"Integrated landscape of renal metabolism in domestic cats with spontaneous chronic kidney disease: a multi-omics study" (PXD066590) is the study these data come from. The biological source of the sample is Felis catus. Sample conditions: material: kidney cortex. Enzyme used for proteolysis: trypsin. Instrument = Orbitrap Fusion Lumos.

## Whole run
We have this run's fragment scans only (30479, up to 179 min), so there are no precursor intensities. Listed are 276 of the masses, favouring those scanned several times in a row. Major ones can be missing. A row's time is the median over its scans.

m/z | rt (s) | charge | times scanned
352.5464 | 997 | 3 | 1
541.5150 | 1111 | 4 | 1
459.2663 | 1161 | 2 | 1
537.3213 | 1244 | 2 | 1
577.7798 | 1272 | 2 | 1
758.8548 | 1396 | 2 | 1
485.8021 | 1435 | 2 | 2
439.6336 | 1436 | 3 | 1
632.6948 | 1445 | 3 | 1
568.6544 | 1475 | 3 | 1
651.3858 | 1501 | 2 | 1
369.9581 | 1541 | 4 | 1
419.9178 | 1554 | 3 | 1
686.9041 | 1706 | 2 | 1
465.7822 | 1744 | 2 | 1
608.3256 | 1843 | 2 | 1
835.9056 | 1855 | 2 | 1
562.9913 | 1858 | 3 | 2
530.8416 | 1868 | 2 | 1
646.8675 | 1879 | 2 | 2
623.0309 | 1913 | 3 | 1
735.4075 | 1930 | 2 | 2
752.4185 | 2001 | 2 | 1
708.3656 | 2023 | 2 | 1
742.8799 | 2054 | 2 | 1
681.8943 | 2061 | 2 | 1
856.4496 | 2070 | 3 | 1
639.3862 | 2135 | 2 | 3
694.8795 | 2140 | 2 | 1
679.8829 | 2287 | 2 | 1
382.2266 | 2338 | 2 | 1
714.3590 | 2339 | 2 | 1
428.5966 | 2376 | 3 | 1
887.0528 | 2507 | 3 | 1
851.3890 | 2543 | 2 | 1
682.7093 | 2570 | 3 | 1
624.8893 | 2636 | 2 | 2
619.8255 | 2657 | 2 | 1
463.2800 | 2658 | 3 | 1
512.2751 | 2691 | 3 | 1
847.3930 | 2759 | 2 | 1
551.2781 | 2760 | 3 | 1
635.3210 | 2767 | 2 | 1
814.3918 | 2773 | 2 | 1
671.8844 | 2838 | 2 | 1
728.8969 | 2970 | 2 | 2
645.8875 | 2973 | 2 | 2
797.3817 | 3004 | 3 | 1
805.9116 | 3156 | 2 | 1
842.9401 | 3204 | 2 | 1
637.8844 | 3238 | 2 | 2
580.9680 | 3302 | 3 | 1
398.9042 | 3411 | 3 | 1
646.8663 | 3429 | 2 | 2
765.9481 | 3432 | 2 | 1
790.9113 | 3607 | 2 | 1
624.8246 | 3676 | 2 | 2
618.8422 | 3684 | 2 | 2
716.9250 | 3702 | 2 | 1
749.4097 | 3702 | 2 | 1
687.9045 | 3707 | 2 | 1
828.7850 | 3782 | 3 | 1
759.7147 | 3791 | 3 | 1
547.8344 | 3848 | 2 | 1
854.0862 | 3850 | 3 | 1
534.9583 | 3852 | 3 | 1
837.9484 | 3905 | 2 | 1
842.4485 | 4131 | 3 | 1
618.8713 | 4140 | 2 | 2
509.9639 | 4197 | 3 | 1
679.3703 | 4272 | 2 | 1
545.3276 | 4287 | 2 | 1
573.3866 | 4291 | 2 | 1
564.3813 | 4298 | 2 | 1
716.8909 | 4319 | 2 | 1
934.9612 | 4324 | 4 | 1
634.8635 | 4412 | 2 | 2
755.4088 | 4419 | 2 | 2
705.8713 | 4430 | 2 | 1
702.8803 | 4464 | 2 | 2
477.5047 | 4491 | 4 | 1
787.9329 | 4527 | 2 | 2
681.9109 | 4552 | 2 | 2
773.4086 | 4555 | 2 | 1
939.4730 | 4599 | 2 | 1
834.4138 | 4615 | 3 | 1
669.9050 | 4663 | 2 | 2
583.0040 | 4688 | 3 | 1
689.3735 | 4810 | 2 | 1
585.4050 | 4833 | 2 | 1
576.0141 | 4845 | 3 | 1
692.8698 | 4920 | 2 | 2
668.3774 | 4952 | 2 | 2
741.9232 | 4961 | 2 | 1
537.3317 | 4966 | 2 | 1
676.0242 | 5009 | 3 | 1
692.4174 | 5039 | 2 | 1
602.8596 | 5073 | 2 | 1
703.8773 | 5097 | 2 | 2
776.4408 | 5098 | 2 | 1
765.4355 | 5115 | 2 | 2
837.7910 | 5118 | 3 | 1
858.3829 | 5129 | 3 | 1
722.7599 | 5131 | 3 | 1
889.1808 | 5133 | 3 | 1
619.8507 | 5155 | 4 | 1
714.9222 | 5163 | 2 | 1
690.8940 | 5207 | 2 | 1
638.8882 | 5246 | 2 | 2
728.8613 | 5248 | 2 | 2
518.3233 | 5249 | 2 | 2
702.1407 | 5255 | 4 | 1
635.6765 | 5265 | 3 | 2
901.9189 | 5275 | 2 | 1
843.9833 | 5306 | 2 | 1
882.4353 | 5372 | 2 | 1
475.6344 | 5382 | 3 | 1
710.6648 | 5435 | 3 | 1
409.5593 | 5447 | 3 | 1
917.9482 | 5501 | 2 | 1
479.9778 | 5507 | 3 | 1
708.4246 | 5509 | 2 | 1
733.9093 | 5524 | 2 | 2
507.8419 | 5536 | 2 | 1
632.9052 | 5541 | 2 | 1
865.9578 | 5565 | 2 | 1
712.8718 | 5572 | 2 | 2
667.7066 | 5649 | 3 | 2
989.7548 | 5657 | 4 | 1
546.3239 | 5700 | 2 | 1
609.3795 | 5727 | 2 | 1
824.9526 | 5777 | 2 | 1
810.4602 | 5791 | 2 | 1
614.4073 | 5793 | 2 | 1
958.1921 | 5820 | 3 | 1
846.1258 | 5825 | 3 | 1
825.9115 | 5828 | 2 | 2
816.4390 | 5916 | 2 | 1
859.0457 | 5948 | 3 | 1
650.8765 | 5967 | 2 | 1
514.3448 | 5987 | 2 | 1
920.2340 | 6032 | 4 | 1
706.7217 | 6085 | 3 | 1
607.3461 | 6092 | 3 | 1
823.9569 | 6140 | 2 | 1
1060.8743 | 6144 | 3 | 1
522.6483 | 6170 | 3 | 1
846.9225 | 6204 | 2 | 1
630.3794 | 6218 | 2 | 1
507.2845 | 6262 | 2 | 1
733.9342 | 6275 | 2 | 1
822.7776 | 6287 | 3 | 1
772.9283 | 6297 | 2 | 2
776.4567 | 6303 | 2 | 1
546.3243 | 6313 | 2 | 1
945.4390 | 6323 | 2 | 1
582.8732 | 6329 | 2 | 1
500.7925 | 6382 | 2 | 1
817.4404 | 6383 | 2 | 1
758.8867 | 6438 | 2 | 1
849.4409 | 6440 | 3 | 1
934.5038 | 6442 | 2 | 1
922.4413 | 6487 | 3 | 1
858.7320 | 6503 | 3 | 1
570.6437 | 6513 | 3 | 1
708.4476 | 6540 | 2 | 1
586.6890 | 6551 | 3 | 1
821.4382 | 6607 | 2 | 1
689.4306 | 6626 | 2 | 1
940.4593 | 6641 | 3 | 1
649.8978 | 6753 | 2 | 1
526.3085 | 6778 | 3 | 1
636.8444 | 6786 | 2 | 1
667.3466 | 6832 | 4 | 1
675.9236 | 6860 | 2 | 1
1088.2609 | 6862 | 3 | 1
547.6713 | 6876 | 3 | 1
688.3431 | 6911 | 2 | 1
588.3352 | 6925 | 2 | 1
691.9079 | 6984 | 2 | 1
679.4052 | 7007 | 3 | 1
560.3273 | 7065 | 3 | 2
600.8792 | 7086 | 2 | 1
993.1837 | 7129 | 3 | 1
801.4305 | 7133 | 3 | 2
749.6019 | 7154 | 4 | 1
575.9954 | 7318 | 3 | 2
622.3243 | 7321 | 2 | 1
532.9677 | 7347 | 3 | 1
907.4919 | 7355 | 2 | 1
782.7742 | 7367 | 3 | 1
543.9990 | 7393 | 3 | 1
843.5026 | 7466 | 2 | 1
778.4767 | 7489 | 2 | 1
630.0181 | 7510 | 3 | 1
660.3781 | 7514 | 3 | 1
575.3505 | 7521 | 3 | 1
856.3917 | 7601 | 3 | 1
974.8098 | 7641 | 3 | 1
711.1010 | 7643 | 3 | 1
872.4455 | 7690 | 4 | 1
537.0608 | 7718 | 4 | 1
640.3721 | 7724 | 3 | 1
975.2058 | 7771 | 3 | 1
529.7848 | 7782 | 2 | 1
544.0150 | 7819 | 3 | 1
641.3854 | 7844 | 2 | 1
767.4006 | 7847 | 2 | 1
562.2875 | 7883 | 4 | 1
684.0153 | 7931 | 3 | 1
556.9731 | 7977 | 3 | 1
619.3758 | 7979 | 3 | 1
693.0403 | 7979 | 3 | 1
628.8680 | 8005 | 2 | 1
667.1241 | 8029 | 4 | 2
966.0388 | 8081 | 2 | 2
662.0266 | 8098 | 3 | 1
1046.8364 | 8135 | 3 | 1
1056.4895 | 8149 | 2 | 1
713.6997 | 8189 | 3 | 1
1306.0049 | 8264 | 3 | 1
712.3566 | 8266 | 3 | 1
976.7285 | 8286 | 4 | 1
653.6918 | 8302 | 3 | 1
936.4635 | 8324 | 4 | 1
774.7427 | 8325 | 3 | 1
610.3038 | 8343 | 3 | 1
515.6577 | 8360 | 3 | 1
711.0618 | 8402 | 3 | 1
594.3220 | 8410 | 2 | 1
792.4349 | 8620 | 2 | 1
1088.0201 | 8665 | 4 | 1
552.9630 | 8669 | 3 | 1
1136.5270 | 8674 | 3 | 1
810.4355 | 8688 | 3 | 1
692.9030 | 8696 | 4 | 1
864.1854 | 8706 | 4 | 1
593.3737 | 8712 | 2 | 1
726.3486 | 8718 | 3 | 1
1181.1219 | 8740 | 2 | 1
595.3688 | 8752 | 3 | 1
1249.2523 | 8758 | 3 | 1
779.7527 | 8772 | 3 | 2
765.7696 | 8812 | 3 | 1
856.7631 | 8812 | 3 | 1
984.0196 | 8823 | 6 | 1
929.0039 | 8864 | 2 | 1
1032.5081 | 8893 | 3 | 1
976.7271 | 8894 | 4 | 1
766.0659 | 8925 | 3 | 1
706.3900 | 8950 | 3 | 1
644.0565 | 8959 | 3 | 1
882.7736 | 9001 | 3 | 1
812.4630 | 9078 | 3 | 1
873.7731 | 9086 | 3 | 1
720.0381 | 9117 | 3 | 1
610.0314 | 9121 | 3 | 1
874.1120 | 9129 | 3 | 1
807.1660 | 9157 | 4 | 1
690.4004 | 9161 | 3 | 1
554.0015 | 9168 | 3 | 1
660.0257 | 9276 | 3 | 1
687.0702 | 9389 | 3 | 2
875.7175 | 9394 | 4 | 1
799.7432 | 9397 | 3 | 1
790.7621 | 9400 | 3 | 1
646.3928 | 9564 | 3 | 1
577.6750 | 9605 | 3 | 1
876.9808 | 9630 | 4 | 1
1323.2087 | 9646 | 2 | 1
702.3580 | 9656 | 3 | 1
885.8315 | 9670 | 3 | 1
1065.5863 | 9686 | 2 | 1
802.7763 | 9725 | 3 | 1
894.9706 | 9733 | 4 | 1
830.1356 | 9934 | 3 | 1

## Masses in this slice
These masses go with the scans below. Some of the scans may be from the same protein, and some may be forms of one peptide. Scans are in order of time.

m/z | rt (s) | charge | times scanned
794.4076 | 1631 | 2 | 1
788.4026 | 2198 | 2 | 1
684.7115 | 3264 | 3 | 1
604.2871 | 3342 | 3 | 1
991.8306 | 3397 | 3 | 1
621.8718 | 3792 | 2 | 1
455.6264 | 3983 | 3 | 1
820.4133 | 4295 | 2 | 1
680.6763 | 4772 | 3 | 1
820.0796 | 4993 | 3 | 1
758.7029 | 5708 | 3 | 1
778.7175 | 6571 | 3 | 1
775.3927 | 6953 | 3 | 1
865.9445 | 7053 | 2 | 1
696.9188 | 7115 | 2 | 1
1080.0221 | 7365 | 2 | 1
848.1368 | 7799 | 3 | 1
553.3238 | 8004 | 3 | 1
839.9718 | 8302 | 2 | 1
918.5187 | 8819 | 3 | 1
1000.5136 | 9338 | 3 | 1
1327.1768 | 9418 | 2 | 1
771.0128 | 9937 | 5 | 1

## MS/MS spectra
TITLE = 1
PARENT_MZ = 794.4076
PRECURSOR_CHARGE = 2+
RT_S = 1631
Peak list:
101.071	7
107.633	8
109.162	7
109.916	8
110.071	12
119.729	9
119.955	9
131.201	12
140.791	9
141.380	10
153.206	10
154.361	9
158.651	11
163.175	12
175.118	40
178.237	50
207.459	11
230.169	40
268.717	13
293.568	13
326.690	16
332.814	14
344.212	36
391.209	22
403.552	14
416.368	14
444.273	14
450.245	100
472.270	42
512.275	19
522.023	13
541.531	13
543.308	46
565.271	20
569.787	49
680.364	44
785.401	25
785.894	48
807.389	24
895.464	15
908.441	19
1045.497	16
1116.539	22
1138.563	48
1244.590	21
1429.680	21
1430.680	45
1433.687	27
Rank 1: [+229.1629]-NQAHTLEDFQR
Probability: 99%
Matched peaks:
- y1 +R, 175.118
- y3 +FQ, 450.245
- y4 +D, 565.271
- y6 +LE, 807.389
- y7 +T, 908.441
- y8 +H, 1045.497
- y9 +A, 1116.539
- y10 +Q, 1244.590
- b1 +[+229.1629]-N, 344.212
- b2 +Q, 472.270
- b3 +A, 543.308
- b4 +H, 680.364
- b5(2+) +T, 391.209
- b7(2+) +LE, 512.275
- b8 +D, 1138.563
- b8(2+), 569.787
- a2, 444.273
- precursor-H2O(2+), 785.401
- precursor-NH3(2+), 785.894
- immonium Q, 101.071
- immonium H, 110.071
- cleaved tag, 230.169

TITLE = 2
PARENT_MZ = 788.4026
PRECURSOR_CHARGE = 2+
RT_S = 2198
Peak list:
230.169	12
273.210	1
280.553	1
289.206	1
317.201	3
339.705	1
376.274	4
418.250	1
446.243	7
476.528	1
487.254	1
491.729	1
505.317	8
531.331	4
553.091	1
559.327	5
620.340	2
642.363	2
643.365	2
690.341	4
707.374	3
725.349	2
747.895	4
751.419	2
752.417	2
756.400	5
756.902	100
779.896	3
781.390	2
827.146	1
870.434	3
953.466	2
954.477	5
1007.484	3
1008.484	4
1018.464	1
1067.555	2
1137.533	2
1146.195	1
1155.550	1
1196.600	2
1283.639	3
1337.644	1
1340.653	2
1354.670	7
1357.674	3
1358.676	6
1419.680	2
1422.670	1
Rank 1: [+229.1629]-SEIM[+15.9949]YSDEK[+229.1629]
Probability: 99%
Matched peaks:
- y1 +K[+229.1629], 376.274
- y2 +E, 505.317
- y3 +D, 620.340
- y4 +S, 707.374
- y5 +Y, 870.434
- b1 +[+229.1629]-S, 317.201
- b2 +E, 446.243
- b3 +I, 559.327
- y4-NH3, 690.341
- y6-CH4SO, 953.466
- b4-CH4SO, 642.363
- b7-CH4SO, 1007.484
- a1, 289.206
- a2, 418.250
- a3, 531.331
- precursor-CH4SO(2+), 756.400
- cleaved tag, 230.169

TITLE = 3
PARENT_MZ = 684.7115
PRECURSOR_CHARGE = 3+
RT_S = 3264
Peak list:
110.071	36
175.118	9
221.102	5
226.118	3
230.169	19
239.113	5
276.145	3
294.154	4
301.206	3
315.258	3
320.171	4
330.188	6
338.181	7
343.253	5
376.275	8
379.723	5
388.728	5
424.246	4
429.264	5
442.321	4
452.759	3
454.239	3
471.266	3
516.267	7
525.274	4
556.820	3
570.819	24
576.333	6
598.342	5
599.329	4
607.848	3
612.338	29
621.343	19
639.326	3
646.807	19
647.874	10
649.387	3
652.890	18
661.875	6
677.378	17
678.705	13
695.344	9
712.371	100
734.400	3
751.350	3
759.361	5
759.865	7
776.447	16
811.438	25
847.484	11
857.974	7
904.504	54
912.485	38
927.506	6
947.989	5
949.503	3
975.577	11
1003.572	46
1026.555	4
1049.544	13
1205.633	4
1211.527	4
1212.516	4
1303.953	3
Rank 1: [+229.1629]-AQFTVAGVHTVPGSPQAR
Probability: 99%
Matched peaks:
- y1 +R, 175.118
- y4 +PQA, 471.266
- y7 +PGS, 712.371
- y8 +V, 811.438
- y9 +T, 912.485
- y10 +H, 1049.544
- y10(2+), 525.274
- y12 +GV, 1205.633
- b1 +[+229.1629]-A, 301.206
- b2 +Q, 429.264
- b3 +F, 576.333
- b4 +T, 677.378
- b5 +V, 776.447
- b6 +A, 847.484
- b7 +G, 904.504
- b8 +V, 1003.572
- b9(2+) +H, 570.819
- b10(2+) +T, 621.343
- y4-NH3, 454.239
- y7-NH3, 695.344
- y10-H2O(2+), 516.267
- b10-H2O(2+), 612.338
- b11-H2O(2+), 661.875
- a4, 649.387
- a8, 975.577
- precursor-H2O(3+), 678.705
- precursor(2+), 1026.555
- HT-H2O internal, 221.102
- PQ internal, 226.118
- HT internal, 239.113
- GVH internal, 294.154
- VHT-H2O internal, 320.171
- VHT internal, 338.181
- immonium H, 110.071
- cleaved tag, 230.169

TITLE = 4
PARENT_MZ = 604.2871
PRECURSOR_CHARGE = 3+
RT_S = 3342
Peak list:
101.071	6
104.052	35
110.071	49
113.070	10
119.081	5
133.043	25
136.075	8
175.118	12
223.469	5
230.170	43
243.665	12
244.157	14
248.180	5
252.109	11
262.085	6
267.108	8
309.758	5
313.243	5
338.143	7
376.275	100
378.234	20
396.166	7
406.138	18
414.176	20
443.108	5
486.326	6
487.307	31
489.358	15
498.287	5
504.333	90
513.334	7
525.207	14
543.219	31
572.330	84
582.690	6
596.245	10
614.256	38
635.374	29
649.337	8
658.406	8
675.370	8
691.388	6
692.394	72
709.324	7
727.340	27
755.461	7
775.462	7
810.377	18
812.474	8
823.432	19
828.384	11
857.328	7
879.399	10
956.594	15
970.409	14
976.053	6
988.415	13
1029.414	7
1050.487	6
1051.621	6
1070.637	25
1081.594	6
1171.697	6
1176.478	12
Rank 1: EFHEAITC[+57.0215]MGMQK[+229.1629]
Probability: 99%
Matched peaks:
- y1 +K[+229.1629], 376.275
- y2 +Q, 504.333
- y3 +M, 635.374
- y4 +G, 692.394
- y5 +M, 823.432
- b3 +EFH, 414.176
- b4 +E, 543.219
- b5 +A, 614.256
- b6 +I, 727.340
- b7 +T, 828.384
- b8 +C[+57.0215], 988.415
- b10 +MG, 1176.478
- y2-H2O, 486.326
- y2-NH3, 487.307
- y2-NH3(2+), 244.157
- y4-NH3, 675.370
- b3-H2O, 396.166
- b4-H2O, 525.207
- b5-H2O, 596.245
- b6-H2O, 709.324
- b7-H2O, 810.377
- b8-H2O, 970.409
- TC[+57.0215] internal, 262.085
- HE internal, 267.108
- HEA internal, 338.143
- immonium Q, 101.071
- immonium M, 104.052
- immonium H, 110.071
- immonium C(cam), 133.043
- cleaved tag, 230.170

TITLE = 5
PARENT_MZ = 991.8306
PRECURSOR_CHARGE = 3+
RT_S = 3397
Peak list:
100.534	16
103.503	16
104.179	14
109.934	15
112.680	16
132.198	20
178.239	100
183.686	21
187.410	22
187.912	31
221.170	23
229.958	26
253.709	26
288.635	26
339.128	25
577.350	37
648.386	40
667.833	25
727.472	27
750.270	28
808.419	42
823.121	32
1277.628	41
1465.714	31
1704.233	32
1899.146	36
Rank 1: not identified

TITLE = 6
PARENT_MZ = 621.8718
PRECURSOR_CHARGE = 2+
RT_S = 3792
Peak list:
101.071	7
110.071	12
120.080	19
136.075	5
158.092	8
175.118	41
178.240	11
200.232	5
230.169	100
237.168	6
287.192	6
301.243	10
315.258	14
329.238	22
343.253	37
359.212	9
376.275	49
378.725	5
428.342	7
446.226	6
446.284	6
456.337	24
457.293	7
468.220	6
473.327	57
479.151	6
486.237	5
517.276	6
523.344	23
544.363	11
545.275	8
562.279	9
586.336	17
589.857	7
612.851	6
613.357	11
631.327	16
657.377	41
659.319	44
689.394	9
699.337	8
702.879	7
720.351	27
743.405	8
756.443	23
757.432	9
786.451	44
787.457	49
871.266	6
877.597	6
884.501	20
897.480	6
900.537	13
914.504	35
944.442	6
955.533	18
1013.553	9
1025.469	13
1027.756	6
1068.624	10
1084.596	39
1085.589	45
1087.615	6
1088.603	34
Rank 1: [+229.1629]-VQEAVQALR
Probability: 99%
Matched peaks:
- y1 +R, 175.118
- y7, 786.451
- y8 +Q, 914.504
- b1 +[+229.1629]-V, 329.238
- b2 +Q, 457.293
- b3 +E, 586.336
- b4 +A, 657.377
- b5 +V, 756.443
- b6 +Q, 884.501
- b7 +A, 955.533
- b8 +L, 1068.624
- y1-NH3, 158.092
- y8-NH3, 897.480
- a1, 301.243
- precursor-NH3(2+), 613.357
- immonium Q, 101.071
- cleaved tag, 230.169

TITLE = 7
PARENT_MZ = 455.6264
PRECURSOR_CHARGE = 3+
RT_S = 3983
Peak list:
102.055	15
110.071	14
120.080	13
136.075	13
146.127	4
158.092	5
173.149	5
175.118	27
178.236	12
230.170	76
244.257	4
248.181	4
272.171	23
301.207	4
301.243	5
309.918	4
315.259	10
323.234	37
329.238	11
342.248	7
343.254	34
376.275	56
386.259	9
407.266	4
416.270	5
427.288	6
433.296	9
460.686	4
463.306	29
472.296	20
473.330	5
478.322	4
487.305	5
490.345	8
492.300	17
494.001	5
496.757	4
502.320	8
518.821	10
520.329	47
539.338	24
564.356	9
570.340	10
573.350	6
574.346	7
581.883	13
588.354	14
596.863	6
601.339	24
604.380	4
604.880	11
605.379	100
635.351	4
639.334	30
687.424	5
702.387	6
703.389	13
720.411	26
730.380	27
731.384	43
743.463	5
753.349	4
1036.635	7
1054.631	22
Rank 1: [+229.1629]-VYLDK[+229.1629]LR
Probability: 95%
Matched peaks:
- y1 +R, 175.118
- y3(2+) +K[+229.1629]L, 323.234
- y6 +YLD, 1036.635
- y6(2+), 518.821
- b1 +[+229.1629]-V, 329.238
- b2 +Y, 492.300
- b3 +L, 605.379
- b4 +D, 720.411
- b5(2+) +K[+229.1629], 539.338
- y1-NH3, 158.092
- y4-NH3, 743.463
- a1, 301.243
- immonium Y, 136.075
- cleaved tag, 230.170

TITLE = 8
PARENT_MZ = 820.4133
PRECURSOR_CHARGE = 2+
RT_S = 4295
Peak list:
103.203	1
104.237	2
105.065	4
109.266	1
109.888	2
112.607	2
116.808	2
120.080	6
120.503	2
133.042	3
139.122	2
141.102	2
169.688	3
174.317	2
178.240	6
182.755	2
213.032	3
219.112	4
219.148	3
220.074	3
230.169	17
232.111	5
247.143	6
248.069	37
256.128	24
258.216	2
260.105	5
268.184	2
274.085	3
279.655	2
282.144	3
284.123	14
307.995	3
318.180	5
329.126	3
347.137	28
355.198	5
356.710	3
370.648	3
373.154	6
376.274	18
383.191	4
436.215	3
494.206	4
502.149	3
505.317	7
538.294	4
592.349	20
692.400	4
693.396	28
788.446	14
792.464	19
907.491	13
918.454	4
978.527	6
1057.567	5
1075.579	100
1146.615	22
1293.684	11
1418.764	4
Rank 1: SC[+57.0215]VFAPADVTSEK[+229.1629]
Probability: 99%
Matched peaks:
- y1 +K[+229.1629], 376.274
- y2 +E, 505.317
- y3 +S, 592.349
- y4 +T, 693.396
- y5 +V, 792.464
- y6 +D, 907.491
- y7 +A, 978.527
- y8 +P, 1075.579
- y8(2+), 538.294
- y9 +A, 1146.615
- y10 +F, 1293.684
- b2 +SC[+57.0215], 248.069
- b3 +V, 347.137
- b4 +F, 494.206
- y8-H2O, 1057.567
- b3-H2O, 329.126
- a2, 220.074
- FA internal, 219.112
- VF-CO internal, 219.148
- C[+57.0215]V-CO internal, 232.111
- VF internal, 247.143
- C[+57.0215]V internal, 260.105
- PAD internal, 284.123
- VFA internal, 318.180
- PADV internal, 383.191
- immonium F, 120.080
- immonium C(cam), 133.042
- cleaved tag, 230.169

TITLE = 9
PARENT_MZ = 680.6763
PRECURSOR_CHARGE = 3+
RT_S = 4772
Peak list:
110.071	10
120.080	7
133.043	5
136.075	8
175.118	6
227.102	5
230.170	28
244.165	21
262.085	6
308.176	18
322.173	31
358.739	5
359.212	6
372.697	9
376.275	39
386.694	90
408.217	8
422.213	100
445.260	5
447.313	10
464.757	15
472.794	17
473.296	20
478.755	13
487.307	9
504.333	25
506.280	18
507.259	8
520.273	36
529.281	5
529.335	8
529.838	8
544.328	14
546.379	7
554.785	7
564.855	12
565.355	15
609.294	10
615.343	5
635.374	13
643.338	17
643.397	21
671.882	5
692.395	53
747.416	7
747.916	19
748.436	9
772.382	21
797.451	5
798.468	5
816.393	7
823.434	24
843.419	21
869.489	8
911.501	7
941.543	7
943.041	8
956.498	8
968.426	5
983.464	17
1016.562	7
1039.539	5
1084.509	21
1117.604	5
Compared with scan 4, this peptide measures about 229.17 Da heavier. The peaks in common include that scan's y1, y2, y3, y4 and y5. Moved by the same mass: scan 4's b3 to 643.338, b4 to 772.382, b5 to 843.419, b6 to 956.498.
Rank 1: [+229.1629]-EFHEAITC[+57.0215]MGMQK[+229.1629]
Probability: 99%
Matched peaks:
- y1 +K[+229.1629], 376.275
- y2 +Q, 504.333
- y3 +M, 635.374
- y4 +G, 692.395
- y5 +M, 823.434
- y6 +C[+57.0215], 983.464
- y7 +T, 1084.509
- b1 +[+229.1629]-E, 359.212
- b2 +F, 506.280
- b3 +H, 643.338
- b3(2+), 322.173
- b4 +E, 772.382
- b4(2+), 386.694
- b5 +A, 843.419
- b5(2+), 422.213
- b6 +I, 956.498
- b6(2+), 478.755
- b7(2+) +T, 529.281
- b8(2+) +C[+57.0215], 609.294
- y2-NH3, 487.307
- b7-H2O, 1039.539
- b7-H2O(2+), 520.273
- a3, 615.343
- TC[+57.0215] internal, 262.085
- immonium H, 110.071
- immonium F, 120.080
- immonium C(cam), 133.043
- cleaved tag, 230.170

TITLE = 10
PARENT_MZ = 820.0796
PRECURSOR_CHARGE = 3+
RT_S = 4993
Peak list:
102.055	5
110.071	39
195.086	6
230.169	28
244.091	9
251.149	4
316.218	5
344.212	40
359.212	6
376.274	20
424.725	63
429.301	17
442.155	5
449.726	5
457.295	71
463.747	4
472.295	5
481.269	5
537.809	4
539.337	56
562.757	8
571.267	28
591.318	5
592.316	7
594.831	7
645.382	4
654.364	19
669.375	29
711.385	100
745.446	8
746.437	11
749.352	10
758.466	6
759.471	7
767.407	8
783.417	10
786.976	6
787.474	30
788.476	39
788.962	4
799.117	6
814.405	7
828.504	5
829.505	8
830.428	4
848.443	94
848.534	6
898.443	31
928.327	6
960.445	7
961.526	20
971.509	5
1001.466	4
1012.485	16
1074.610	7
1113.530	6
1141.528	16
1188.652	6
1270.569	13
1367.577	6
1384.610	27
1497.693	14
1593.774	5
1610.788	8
Rank 1: [+229.1629]-NLPDNDNEENLIHGDYK[+229.1629]
Probability: 99%
Matched peaks:
- y1 +K[+229.1629], 376.274
- y2 +Y, 539.337
- y3 +D, 654.364
- y4 +G, 711.385
- y5 +H, 848.443
- y5(2+), 424.725
- y6 +I, 961.526
- y6(2+), 481.269
- y7 +L, 1074.610
- y7(2+), 537.809
- y8 +N, 1188.652
- y8(2+), 594.831
- y15(2+), 1001.466
- b1 +[+229.1629]-N, 344.212
- b2 +L, 457.295
- b4 +PD, 669.375
- b5 +N, 783.417
- b6 +D, 898.443
- b7 +N, 1012.485
- b8 +E, 1141.528
- b9 +E, 1270.569
- b10 +N, 1384.610
- b11 +L, 1497.693
- b12 +I, 1610.788
- b15(2+) +HGD, 960.445
- y5-H2O, 830.428
- b10-NH3, 1367.577
- a1, 316.218
- a2, 429.301
- a8, 1113.530
- precursor-NH3(3+), 814.405
- HG internal, 195.086
- NE internal, 244.091
- IH internal, 251.149
- PDND internal, 442.155
- immonium E, 102.055
- immonium H, 110.071
- cleaved tag, 230.169

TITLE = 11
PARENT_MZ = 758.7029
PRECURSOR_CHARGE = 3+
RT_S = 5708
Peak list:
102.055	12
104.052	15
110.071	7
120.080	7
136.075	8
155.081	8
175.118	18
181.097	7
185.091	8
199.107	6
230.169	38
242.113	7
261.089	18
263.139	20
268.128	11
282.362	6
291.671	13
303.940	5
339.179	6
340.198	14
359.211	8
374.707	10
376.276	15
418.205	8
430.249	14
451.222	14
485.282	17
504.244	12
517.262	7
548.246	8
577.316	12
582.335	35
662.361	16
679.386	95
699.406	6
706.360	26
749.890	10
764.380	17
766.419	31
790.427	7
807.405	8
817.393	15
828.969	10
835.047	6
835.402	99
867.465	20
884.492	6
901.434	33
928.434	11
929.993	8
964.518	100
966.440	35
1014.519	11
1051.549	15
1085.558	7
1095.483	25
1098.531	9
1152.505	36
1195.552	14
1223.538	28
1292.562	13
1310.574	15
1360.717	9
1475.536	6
Rank 1: [+229.1629]-EAFEEMEGASPTSPPPGGVR
Probability: 99%
Matched peaks:
- y1 +R, 175.118
- y5, 485.282
- y6 +P, 582.335
- y6(2+), 291.671
- y7 +P, 679.386
- y7(2+), 340.198
- y8 +S, 766.419
- y9 +T, 867.465
- y10 +P, 964.518
- y11 +S, 1051.549
- b1 +[+229.1629]-E, 359.211
- b2 +A, 430.249
- b3 +F, 577.316
- b4 +E, 706.360
- b5 +E, 835.402
- b6 +M, 966.440
- b7 +E, 1095.483
- b8 +G, 1152.505
- b9 +A, 1223.538
- b10 +S, 1310.574
- y7-NH3, 662.361
- y8-H2O(2+), 374.707
- b5-H2O, 817.393
- b10-H2O, 1292.562
- a5, 807.405
- a9, 1195.552
- PG internal, 155.081
- PT-H2O internal, 181.097
- SP internal, 185.091
- PT internal, 199.107
- EM internal, 261.089
- immonium E, 102.055
- immonium M, 104.052
- immonium F, 120.080
- cleaved tag, 230.169

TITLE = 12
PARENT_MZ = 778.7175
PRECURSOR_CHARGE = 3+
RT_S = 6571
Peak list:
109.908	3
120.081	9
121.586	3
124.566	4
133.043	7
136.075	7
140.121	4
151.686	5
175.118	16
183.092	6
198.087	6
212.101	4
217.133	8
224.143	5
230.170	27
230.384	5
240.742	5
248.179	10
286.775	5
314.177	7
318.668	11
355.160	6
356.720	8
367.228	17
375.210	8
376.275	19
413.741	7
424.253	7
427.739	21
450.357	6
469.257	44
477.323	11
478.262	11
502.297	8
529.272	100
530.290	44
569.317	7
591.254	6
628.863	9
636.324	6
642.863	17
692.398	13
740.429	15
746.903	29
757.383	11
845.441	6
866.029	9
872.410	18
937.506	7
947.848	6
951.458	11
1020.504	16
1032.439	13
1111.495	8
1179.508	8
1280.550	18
Rank 1: [+229.1629]-HYPLNTVTFC[+57.0215]DLDPQER
Probability: 99%
Matched peaks:
- y1 +R, 175.118
- y4 +PQE, 529.272
- y6 +LD, 757.383
- y7 +D, 872.410
- y8 +C[+57.0215], 1032.439
- y9 +F, 1179.508
- y10 +T, 1280.550
- b1 +[+229.1629]-H, 367.228
- b2 +Y, 530.290
- b3(2+) +P, 314.177
- b4 +L, 740.429
- b5(2+) +N, 427.739
- b6(2+) +T, 478.262
- b6-H2O, 937.506
- b6-H2O(2+), 469.257
- b8-H2O(2+), 569.317
- a2, 502.297
- PQE internal, 355.160
- immonium F, 120.081
- immonium C(cam), 133.043
- immonium Y, 136.075
- cleaved tag, 230.170

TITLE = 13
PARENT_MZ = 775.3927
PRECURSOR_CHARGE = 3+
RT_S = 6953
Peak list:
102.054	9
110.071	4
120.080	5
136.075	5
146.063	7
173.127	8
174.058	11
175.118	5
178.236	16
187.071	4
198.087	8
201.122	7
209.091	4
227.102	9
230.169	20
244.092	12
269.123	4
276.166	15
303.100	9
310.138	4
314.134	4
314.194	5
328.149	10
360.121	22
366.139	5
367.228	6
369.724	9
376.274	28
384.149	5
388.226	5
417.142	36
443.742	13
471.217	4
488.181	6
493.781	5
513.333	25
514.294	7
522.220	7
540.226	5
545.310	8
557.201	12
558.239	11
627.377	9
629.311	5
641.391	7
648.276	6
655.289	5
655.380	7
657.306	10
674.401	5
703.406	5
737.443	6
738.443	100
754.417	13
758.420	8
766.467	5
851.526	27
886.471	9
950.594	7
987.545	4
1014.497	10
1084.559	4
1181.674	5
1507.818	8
Rank 1: [+42.0106]-MEGGASLEPETTEVLPQHK[+229.1629]
Probability: 99%
Matched peaks:
- y1 +K[+229.1629], 376.274
- y2 +H, 513.333
- y3 +Q, 641.391
- y4 +P, 738.443
- y4(2+), 369.724
- y5 +L, 851.526
- y6 +V, 950.594
- y11, 1507.818
- y11(2+), 754.417
- b1 +[+42.0106]-M, 174.058
- b2 +E, 303.100
- b3 +G, 360.121
- b4 +G, 417.142
- b5 +A, 488.181
- b6-H2O, 557.201
- a1, 146.063
- SL-CO internal, 173.127
- EG internal, 187.071
- SL internal, 201.122
- EP-H2O internal, 209.091
- EP internal, 227.102
- EGG internal, 244.092
- PET-H2O internal, 310.138
- PET internal, 328.149
- PETTE internal, 558.239
- PETTEV internal, 657.306
- immonium E, 102.054
- immonium H, 110.071
- cleaved tag, 230.169

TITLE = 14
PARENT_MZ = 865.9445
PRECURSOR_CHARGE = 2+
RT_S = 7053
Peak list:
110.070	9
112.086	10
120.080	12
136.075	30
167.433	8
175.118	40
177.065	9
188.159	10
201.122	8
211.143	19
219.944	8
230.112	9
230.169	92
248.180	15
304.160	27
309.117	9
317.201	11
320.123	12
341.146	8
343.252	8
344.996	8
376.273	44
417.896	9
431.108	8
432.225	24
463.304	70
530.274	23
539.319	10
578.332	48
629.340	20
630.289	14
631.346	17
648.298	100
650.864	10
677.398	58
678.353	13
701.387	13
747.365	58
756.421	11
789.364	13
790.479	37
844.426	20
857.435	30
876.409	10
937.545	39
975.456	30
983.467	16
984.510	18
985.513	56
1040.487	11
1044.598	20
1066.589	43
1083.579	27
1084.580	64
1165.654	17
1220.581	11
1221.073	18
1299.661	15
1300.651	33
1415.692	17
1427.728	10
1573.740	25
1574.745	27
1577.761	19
Rank 1: [+229.1629]-SDTDVPMPLIEER
Probability: 99%
Matched peaks:
- y1 +R, 175.118
- y2 +E, 304.160
- y6, 756.421
- y8 +PM, 984.510
- y9 +V, 1083.579
- y11 +TD, 1299.661
- b1 +[+229.1629]-S, 317.201
- b2 +D, 432.225
- b4 +TD, 648.298
- b5 +V, 747.365
- b6 +P, 844.426
- b7 +M, 975.456
- b11, 1427.728
- b4-H2O, 630.289
- precursor-NH3(2+), 857.435
- immonium R-NH3, 112.086
- cleaved tag, 230.169

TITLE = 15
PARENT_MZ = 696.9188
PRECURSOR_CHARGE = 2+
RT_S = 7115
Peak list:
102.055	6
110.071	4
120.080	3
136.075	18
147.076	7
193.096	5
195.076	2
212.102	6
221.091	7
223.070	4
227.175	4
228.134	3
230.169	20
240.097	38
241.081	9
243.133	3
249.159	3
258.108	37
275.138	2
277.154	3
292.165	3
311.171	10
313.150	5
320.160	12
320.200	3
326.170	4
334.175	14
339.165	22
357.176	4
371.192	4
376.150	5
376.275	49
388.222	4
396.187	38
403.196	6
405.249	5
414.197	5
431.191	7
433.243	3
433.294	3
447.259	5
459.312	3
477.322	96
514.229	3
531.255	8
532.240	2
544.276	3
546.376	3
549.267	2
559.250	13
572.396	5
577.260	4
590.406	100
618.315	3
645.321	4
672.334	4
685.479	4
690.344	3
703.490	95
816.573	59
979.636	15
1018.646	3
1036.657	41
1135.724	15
Rank 1: EQVGYLLLTK[+229.1629]
Probability: 99%
Matched peaks:
- y1 +K[+229.1629], 376.275
- y2 +T, 477.322
- y3 +L, 590.406
- y4 +L, 703.490
- y5 +L, 816.573
- y6 +Y, 979.636
- y7 +G, 1036.657
- y8 +V, 1135.724
- b2 +EQ, 258.108
- b3 +V, 357.176
- b4 +G, 414.197
- b5 +Y, 577.260
- b6 +L, 690.344
- y2-H2O, 459.312
- y3-H2O, 572.396
- y4-H2O, 685.479
- y7-H2O, 1018.646
- b2-H2O, 240.097
- b2-NH3, 241.081
- b3-H2O, 339.165
- b4-H2O, 396.187
- b5-H2O, 559.250
- b6-H2O, 672.334
- a1, 102.055
- a5, 549.267
- GY-CO internal, 193.096
- GY internal, 221.091
- LL internal, 227.175
- QV internal, 228.134
- YL-CO internal, 249.159
- YL internal, 277.154
- VGY internal, 320.160
- GYL internal, 334.175
- VGYL internal, 433.243
- GYLL internal, 447.259
- immonium Y, 136.075
- cleaved tag, 230.169

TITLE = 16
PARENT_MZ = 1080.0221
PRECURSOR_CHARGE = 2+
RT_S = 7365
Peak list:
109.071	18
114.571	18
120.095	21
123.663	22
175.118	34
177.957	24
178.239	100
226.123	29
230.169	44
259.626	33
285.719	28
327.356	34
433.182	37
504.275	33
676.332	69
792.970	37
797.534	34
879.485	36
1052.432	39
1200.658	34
Rank 1: [+229.1629]-TTEDSC[+57.0215]ELDLVYVTER
Probability: 90%
Matched peaks:
- y1 +R, 175.118
- y4 +VTE, 504.275
- y7 +LVY, 879.485
- b4, 676.332
- b7 +SC[+57.0215]E, 1052.432
- cleaved tag, 230.169

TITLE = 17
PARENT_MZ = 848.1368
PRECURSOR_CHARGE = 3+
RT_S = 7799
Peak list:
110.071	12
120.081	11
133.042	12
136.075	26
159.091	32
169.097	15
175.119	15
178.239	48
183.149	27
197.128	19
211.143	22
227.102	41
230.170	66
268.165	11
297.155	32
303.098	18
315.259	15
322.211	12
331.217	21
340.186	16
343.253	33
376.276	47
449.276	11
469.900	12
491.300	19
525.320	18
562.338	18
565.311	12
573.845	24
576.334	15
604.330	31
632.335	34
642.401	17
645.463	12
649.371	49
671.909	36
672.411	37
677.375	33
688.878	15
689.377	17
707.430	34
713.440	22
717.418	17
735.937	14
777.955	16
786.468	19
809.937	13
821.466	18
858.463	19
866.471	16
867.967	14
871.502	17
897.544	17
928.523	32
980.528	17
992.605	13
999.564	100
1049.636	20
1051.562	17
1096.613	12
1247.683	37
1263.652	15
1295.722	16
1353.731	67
Rank 1: [+229.1629]-LEVAAASGAPAQPVAMSLSADK[+229.1629]
Probability: 99%
Matched peaks:
- y1 +K[+229.1629], 376.276
- y2 +D, 491.300
- y3 +A, 562.338
- y4 +S, 649.371
- y7 +MSL, 980.528
- y8 +A, 1051.562
- y10 +PV, 1247.683
- b1 +[+229.1629]-L, 343.253
- b4 +EVA, 642.401
- b5 +A, 713.440
- b7 +AS, 871.502
- b8 +G, 928.523
- b9 +A, 999.564
- b10 +P, 1096.613
- b12 +AQ, 1295.722
- y4-NH3, 632.335
- a1, 315.259
- PVA internal, 268.165
- PAQ internal, 297.155
- cleaved tag, 230.170

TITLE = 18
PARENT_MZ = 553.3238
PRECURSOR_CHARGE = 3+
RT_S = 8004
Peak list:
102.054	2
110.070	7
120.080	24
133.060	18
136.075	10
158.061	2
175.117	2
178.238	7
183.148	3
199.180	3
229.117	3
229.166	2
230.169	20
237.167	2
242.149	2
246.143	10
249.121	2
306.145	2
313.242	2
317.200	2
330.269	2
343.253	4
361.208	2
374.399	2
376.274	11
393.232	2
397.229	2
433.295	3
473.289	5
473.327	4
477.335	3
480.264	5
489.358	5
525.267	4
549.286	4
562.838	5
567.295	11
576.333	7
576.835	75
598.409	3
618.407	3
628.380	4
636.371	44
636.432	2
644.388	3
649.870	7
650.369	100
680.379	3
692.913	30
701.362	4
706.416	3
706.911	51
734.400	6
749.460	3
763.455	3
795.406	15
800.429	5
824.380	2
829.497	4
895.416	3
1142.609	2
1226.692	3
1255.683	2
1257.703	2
Rank 1: [+229.1629]-SYSLDK[+229.1629]FIIN
Probability: 99%
Matched peaks:
- y1 +N, 133.060
- y2 +I, 246.143
- b1 +[+229.1629]-S, 317.200
- b2 +Y, 480.264
- b3 +S, 567.295
- b4 +L, 680.379
- b5 +D, 795.406
- b6(2+) +K[+229.1629], 576.835
- b7(2+) +F, 650.369
- b8(2+) +I, 706.911
- b9(2+) +I, 763.455
- y2-NH3, 229.117
- b3-H2O, 549.286
- DK[+229.1629] internal, 473.289
- immonium F, 120.080
- immonium Y, 136.075
- cleaved tag, 230.169

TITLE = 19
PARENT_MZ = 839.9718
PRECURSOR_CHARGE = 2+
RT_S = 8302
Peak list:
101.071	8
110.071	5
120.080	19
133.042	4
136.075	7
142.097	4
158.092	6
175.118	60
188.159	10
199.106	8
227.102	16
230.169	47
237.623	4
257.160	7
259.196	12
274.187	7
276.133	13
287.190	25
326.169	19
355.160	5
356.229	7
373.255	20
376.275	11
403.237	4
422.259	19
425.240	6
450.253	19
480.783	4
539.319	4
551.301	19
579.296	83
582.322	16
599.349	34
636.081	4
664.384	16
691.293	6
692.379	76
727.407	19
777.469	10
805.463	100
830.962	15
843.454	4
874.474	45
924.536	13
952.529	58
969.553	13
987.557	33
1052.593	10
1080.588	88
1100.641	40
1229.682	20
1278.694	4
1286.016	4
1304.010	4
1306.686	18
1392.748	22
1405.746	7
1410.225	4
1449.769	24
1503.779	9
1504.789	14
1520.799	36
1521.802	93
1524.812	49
Rank 1: [+229.1629]-GYELLFQPEVVR
Probability: 99%
Matched peaks:
- y1 +R, 175.118
- y2 +V, 274.187
- y3 +V, 373.255
- y5 +PE, 599.349
- y6 +Q, 727.407
- y7 +F, 874.474
- y8 +L, 987.557
- y9 +L, 1100.641
- y10 +E, 1229.682
- y11 +Y, 1392.748
- b1 +[+229.1629]-G, 287.190
- b2 +Y, 450.253
- b3 +E, 579.296
- b4 +L, 692.379
- b5 +L, 805.463
- b6 +F, 952.529
- b7 +Q, 1080.588
- b9 +PE, 1306.686
- b10 +V, 1405.746
- y1-NH3, 158.092
- y2-NH3, 257.160
- y3-NH3, 356.229
- y5-NH3, 582.322
- y8-H2O, 969.553
- a1, 259.196
- a2, 422.259
- a3, 551.301
- a4, 664.384
- a5, 777.469
- a6, 924.536
- a7, 1052.593
- a9, 1278.694
- precursor-H2O(2+), 830.962
- PE-CO internal, 199.106
- PE internal, 227.102
- FQ internal, 276.133
- PEV internal, 326.169
- QPE internal, 355.160
- PEVV internal, 425.240
- immonium Q, 101.071
- immonium F, 120.080
- immonium Y, 136.075
- cleaved tag, 230.169

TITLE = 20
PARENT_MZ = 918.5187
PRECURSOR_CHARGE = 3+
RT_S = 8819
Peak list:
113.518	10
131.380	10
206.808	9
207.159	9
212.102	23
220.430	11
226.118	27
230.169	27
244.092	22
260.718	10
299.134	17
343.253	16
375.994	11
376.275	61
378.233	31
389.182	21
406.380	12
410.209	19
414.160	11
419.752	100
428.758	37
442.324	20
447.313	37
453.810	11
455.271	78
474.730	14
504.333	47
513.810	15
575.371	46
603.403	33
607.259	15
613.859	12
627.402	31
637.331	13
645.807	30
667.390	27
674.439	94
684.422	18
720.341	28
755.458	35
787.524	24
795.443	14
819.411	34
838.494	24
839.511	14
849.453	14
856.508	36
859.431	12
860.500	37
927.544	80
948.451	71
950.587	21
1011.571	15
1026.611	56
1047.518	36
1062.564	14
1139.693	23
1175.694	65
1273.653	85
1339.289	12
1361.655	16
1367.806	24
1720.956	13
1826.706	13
Rank 1: [+229.1629]-LVGQGATAVLLDLPNSDGEVQAK[+229.1629]
Probability: 99%
Matched peaks:
- y1 +K[+229.1629], 376.275
- y2 +A, 447.313
- y3 +Q, 575.371
- y4 +V, 674.439
- y6 +GE, 860.500
- y8 +SD, 1062.564
- y10 +PN, 1273.653
- y10(2+), 637.331
- b1 +[+229.1629]-L, 343.253
- b2 +V, 442.324
- b4 +GQ, 627.402
- b5 +G, 684.422
- b6 +A, 755.458
- b7 +T, 856.508
- b8 +A, 927.544
- b9 +V, 1026.611
- b10 +L, 1139.693
- b12 +LD, 1367.806
- b5-NH3, 667.390
- b7-H2O, 838.494
- PN internal, 212.102
- PNS internal, 299.134
- PNSD internal, 414.160
- cleaved tag, 230.169

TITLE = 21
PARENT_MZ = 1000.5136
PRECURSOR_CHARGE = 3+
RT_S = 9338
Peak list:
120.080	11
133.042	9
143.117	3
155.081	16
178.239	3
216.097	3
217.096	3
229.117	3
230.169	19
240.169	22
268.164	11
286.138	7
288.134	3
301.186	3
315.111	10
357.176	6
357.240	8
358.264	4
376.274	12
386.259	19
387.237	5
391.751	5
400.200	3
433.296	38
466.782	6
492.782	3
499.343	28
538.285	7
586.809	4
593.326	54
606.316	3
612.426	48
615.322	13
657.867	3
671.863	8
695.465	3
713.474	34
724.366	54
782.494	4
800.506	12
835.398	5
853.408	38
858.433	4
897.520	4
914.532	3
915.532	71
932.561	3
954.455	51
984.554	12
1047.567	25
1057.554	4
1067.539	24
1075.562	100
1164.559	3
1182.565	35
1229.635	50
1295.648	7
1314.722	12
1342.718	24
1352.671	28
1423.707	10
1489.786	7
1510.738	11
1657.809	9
Rank 1: [+229.1629]-GVILTSDC[+57.0215]PGIFSAGLDLTEMC[+57.0215]GK[+229.1629]
Probability: 99%
Matched peaks:
- y1 +K[+229.1629], 376.274
- y2 +G, 433.296
- y3 +C[+57.0215], 593.326
- y4 +M, 724.366
- y5 +E, 853.408
- y6 +T, 954.455
- y7 +L, 1067.539
- y8 +D, 1182.565
- y9 +L, 1295.648
- y10 +G, 1352.671
- y11 +A, 1423.707
- y12 +S, 1510.738
- y13 +F, 1657.809
- b2 +[+229.1629]-GV, 386.259
- b3 +I, 499.343
- b4 +L, 612.426
- b5 +T, 713.474
- b6 +S, 800.506
- b7 +D, 915.532
- b8 +C[+57.0215], 1075.562
- b10 +PG, 1229.635
- b11 +I, 1342.718
- b12 +F, 1489.786
- y5-H2O, 835.398
- y8-H2O, 1164.559
- b5-H2O, 695.465
- b6-H2O, 782.494
- b7-H2O, 897.520
- b8-H2O, 1057.554
- a2, 358.264
- a8, 1047.567
- a11, 1314.722
- PG internal, 155.081
- SAG internal, 216.097
- LD internal, 229.117
- PGI internal, 268.164
- GLD internal, 286.138
- C[+57.0215]PG internal, 315.111
- AGLD internal, 357.176
- immonium F, 120.080
- immonium C(cam), 133.042
- cleaved tag, 230.169

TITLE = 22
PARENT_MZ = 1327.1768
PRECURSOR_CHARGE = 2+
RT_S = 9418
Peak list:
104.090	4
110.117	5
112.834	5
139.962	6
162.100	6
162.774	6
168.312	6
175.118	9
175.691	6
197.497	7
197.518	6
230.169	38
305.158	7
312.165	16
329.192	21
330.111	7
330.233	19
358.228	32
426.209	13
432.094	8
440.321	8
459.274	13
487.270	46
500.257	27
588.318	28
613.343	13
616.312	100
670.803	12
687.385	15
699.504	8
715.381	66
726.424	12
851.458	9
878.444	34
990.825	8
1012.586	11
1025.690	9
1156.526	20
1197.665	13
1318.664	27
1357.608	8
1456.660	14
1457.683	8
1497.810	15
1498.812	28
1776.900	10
Rank 1: [+229.1629]-QEEVYYDNSVWTALLLGNPGR
Probability: 99%
Matched peaks:
- y1 +R, 175.118
- y3 +PG, 329.192
- y5 +GN, 500.257
- y6 +L, 613.343
- y7 +L, 726.424
- y11, 1197.665
- y14 +NSV, 1497.810
- b1 +[+229.1629]-Q, 358.228
- b2 +E, 487.270
- b3 +E, 616.312
- b4 +V, 715.381
- b5 +Y, 878.444
- b7 +YD, 1156.526
- b9 +NS, 1357.608
- y3-NH3, 312.165
- y4-NH3, 426.209
- a1, 330.233
- a2, 459.274
- a3, 588.318
- a4, 687.385
- precursor-NH3(2+), 1318.664
- cleaved tag, 230.169

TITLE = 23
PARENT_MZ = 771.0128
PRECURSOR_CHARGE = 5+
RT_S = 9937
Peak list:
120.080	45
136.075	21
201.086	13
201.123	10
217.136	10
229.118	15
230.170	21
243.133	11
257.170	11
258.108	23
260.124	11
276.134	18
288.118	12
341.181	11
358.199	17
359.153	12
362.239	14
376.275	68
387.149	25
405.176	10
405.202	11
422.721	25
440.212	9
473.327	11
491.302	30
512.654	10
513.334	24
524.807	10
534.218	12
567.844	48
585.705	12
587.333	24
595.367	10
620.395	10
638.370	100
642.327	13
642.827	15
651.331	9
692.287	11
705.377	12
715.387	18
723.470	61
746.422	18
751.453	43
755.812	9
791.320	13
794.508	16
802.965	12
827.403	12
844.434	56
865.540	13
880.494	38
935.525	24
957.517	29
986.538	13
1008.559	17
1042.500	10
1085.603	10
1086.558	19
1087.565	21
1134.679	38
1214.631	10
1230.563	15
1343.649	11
Rank 1: [+229.1629]-AASQQEIEQSIETLNMLMLDLEPTAAAPLHK[+229.1629]
Probability: 90%
Matched peaks:
- y1 +K[+229.1629], 376.275
- y2 +H, 513.334
- y2(2+), 257.170
- y4 +PL, 723.470
- y4(2+), 362.239
- y5 +A, 794.508
- y6 +A, 865.540
- y9 +PTA, 1134.679
- y9(2+), 567.844
- y12(2+) +DLE, 746.422
- y13(2+) +L, 802.965
- b4, 587.333
- b5 +Q, 715.387
- b6 +E, 844.434
- b7 +I, 957.517
- b8 +E, 1086.558
- b6-NH3, 827.403
- PTAA internal, 341.181
- cleaved tag, 230.170
- b8 iso1, 1087.565

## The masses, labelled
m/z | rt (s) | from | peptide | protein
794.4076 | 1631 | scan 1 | [+229.1629]-NQAHTLEDFQR | HSD17B10
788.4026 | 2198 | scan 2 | [+229.1629]-SEIM[+15.9949]YSDEK[+229.1629] | ORM1
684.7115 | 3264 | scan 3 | [+229.1629]-AQFTVAGVHTVPGSPQAR | TNS1
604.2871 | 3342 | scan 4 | EFHEAITC[+57.0215]MGMQK[+229.1629] | ORM1
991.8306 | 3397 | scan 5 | unassigned | -
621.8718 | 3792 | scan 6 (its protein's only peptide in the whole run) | [+229.1629]-VQEAVQALR | VARS2 (rests on one peptide)
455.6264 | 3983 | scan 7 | [+229.1629]-VYLDK[+229.1629]LR | ECI1
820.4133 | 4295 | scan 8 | SC[+57.0215]VFAPADVTSEK[+229.1629] | HSD17B10
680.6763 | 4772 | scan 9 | [+229.1629]-EFHEAITC[+57.0215]MGMQK[+229.1629] | ORM1
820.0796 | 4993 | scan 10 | [+229.1629]-NLPDNDNEENLIHGDYK[+229.1629] | ACAD11
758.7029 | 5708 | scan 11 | [+229.1629]-EAFEEMEGASPTSPPPGGVR | TNS1
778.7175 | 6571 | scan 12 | [+229.1629]-HYPLNTVTFC[+57.0215]DLDPQER | TNS1
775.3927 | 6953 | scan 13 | [+42.0106]-MEGGASLEPETTEVLPQHK[+229.1629] | ACAD11
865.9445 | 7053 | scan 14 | [+229.1629]-SDTDVPMPLIEER | C9orf64
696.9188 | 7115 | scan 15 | EQVGYLLLTK[+229.1629] | ORM1
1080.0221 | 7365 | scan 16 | [+229.1629]-TTEDSC[+57.0215]ELDLVYVTER | TNS1
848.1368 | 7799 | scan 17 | [+229.1629]-LEVAAASGAPAQPVAMSLSADK[+229.1629] | COMMD4
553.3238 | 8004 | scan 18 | [+229.1629]-SYSLDK[+229.1629]FIIN | HSD11B1
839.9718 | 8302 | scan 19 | [+229.1629]-GYELLFQPEVVR | CTNND1
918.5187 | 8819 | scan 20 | [+229.1629]-LVGQGATAVLLDLPNSDGEVQAK[+229.1629] | HSD17B10
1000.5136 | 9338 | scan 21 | [+229.1629]-GVILTSDC[+57.0215]PGIFSAGLDLTEMC[+57.0215]GK[+229.1629] | ECI1
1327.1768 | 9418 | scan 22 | [+229.1629]-QEEVYYDNSVWTALLLGNPGR | HSD11B1
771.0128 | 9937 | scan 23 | [+229.1629]-AASQQEIEQSIETLNMLMLDLEPTAAAPLHK[+229.1629] | TNS1

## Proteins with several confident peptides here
- Scans 1, 8 and 20: 3 peptides of Ketoreductase domain-containing protein (HSD17B10, A0ABI7W894). These scans cover residues 30-52, 57-69 and 106-116 of its 261 residues.
- Scans 2, 4, 9 and 15: 3 peptides of Alpha-1-acid glycoprotein (ORM1, A0ABI7WZE4). These scans cover residues 114-123 and 158-179 of its 201 residues.
- Scans 3, 11, 12, 16 and 23: 5 peptides of Tensin 1 (TNS1, A0ABI7Y9K7). These scans cover residues 152-167, 852-882, 1131-1150, 1330-1347 and 1826-1842 of its 1901 residues.
- Scans 7 and 21: 2 peptides of Enoyl-CoA delta isomerase 1 (ECI1, A0ABI7WFY7). These scans cover residues 223-246 and 422-428 of its 432 residues.
- Scans 10 and 13: 2 peptides of Acyl-CoA dehydrogenase family member 11 (ACAD11, A0ABI8A4X9). These scans cover residues 1-19 and 208-224 of its 781 residues.
- Scans 18 and 22: 2 peptides of 11-beta-hydroxysteroid dehydrogenase 1 (HSD11B1, A0ABI7W8E6). These scans cover residues 253-273 and 283-292 of its 292 residues.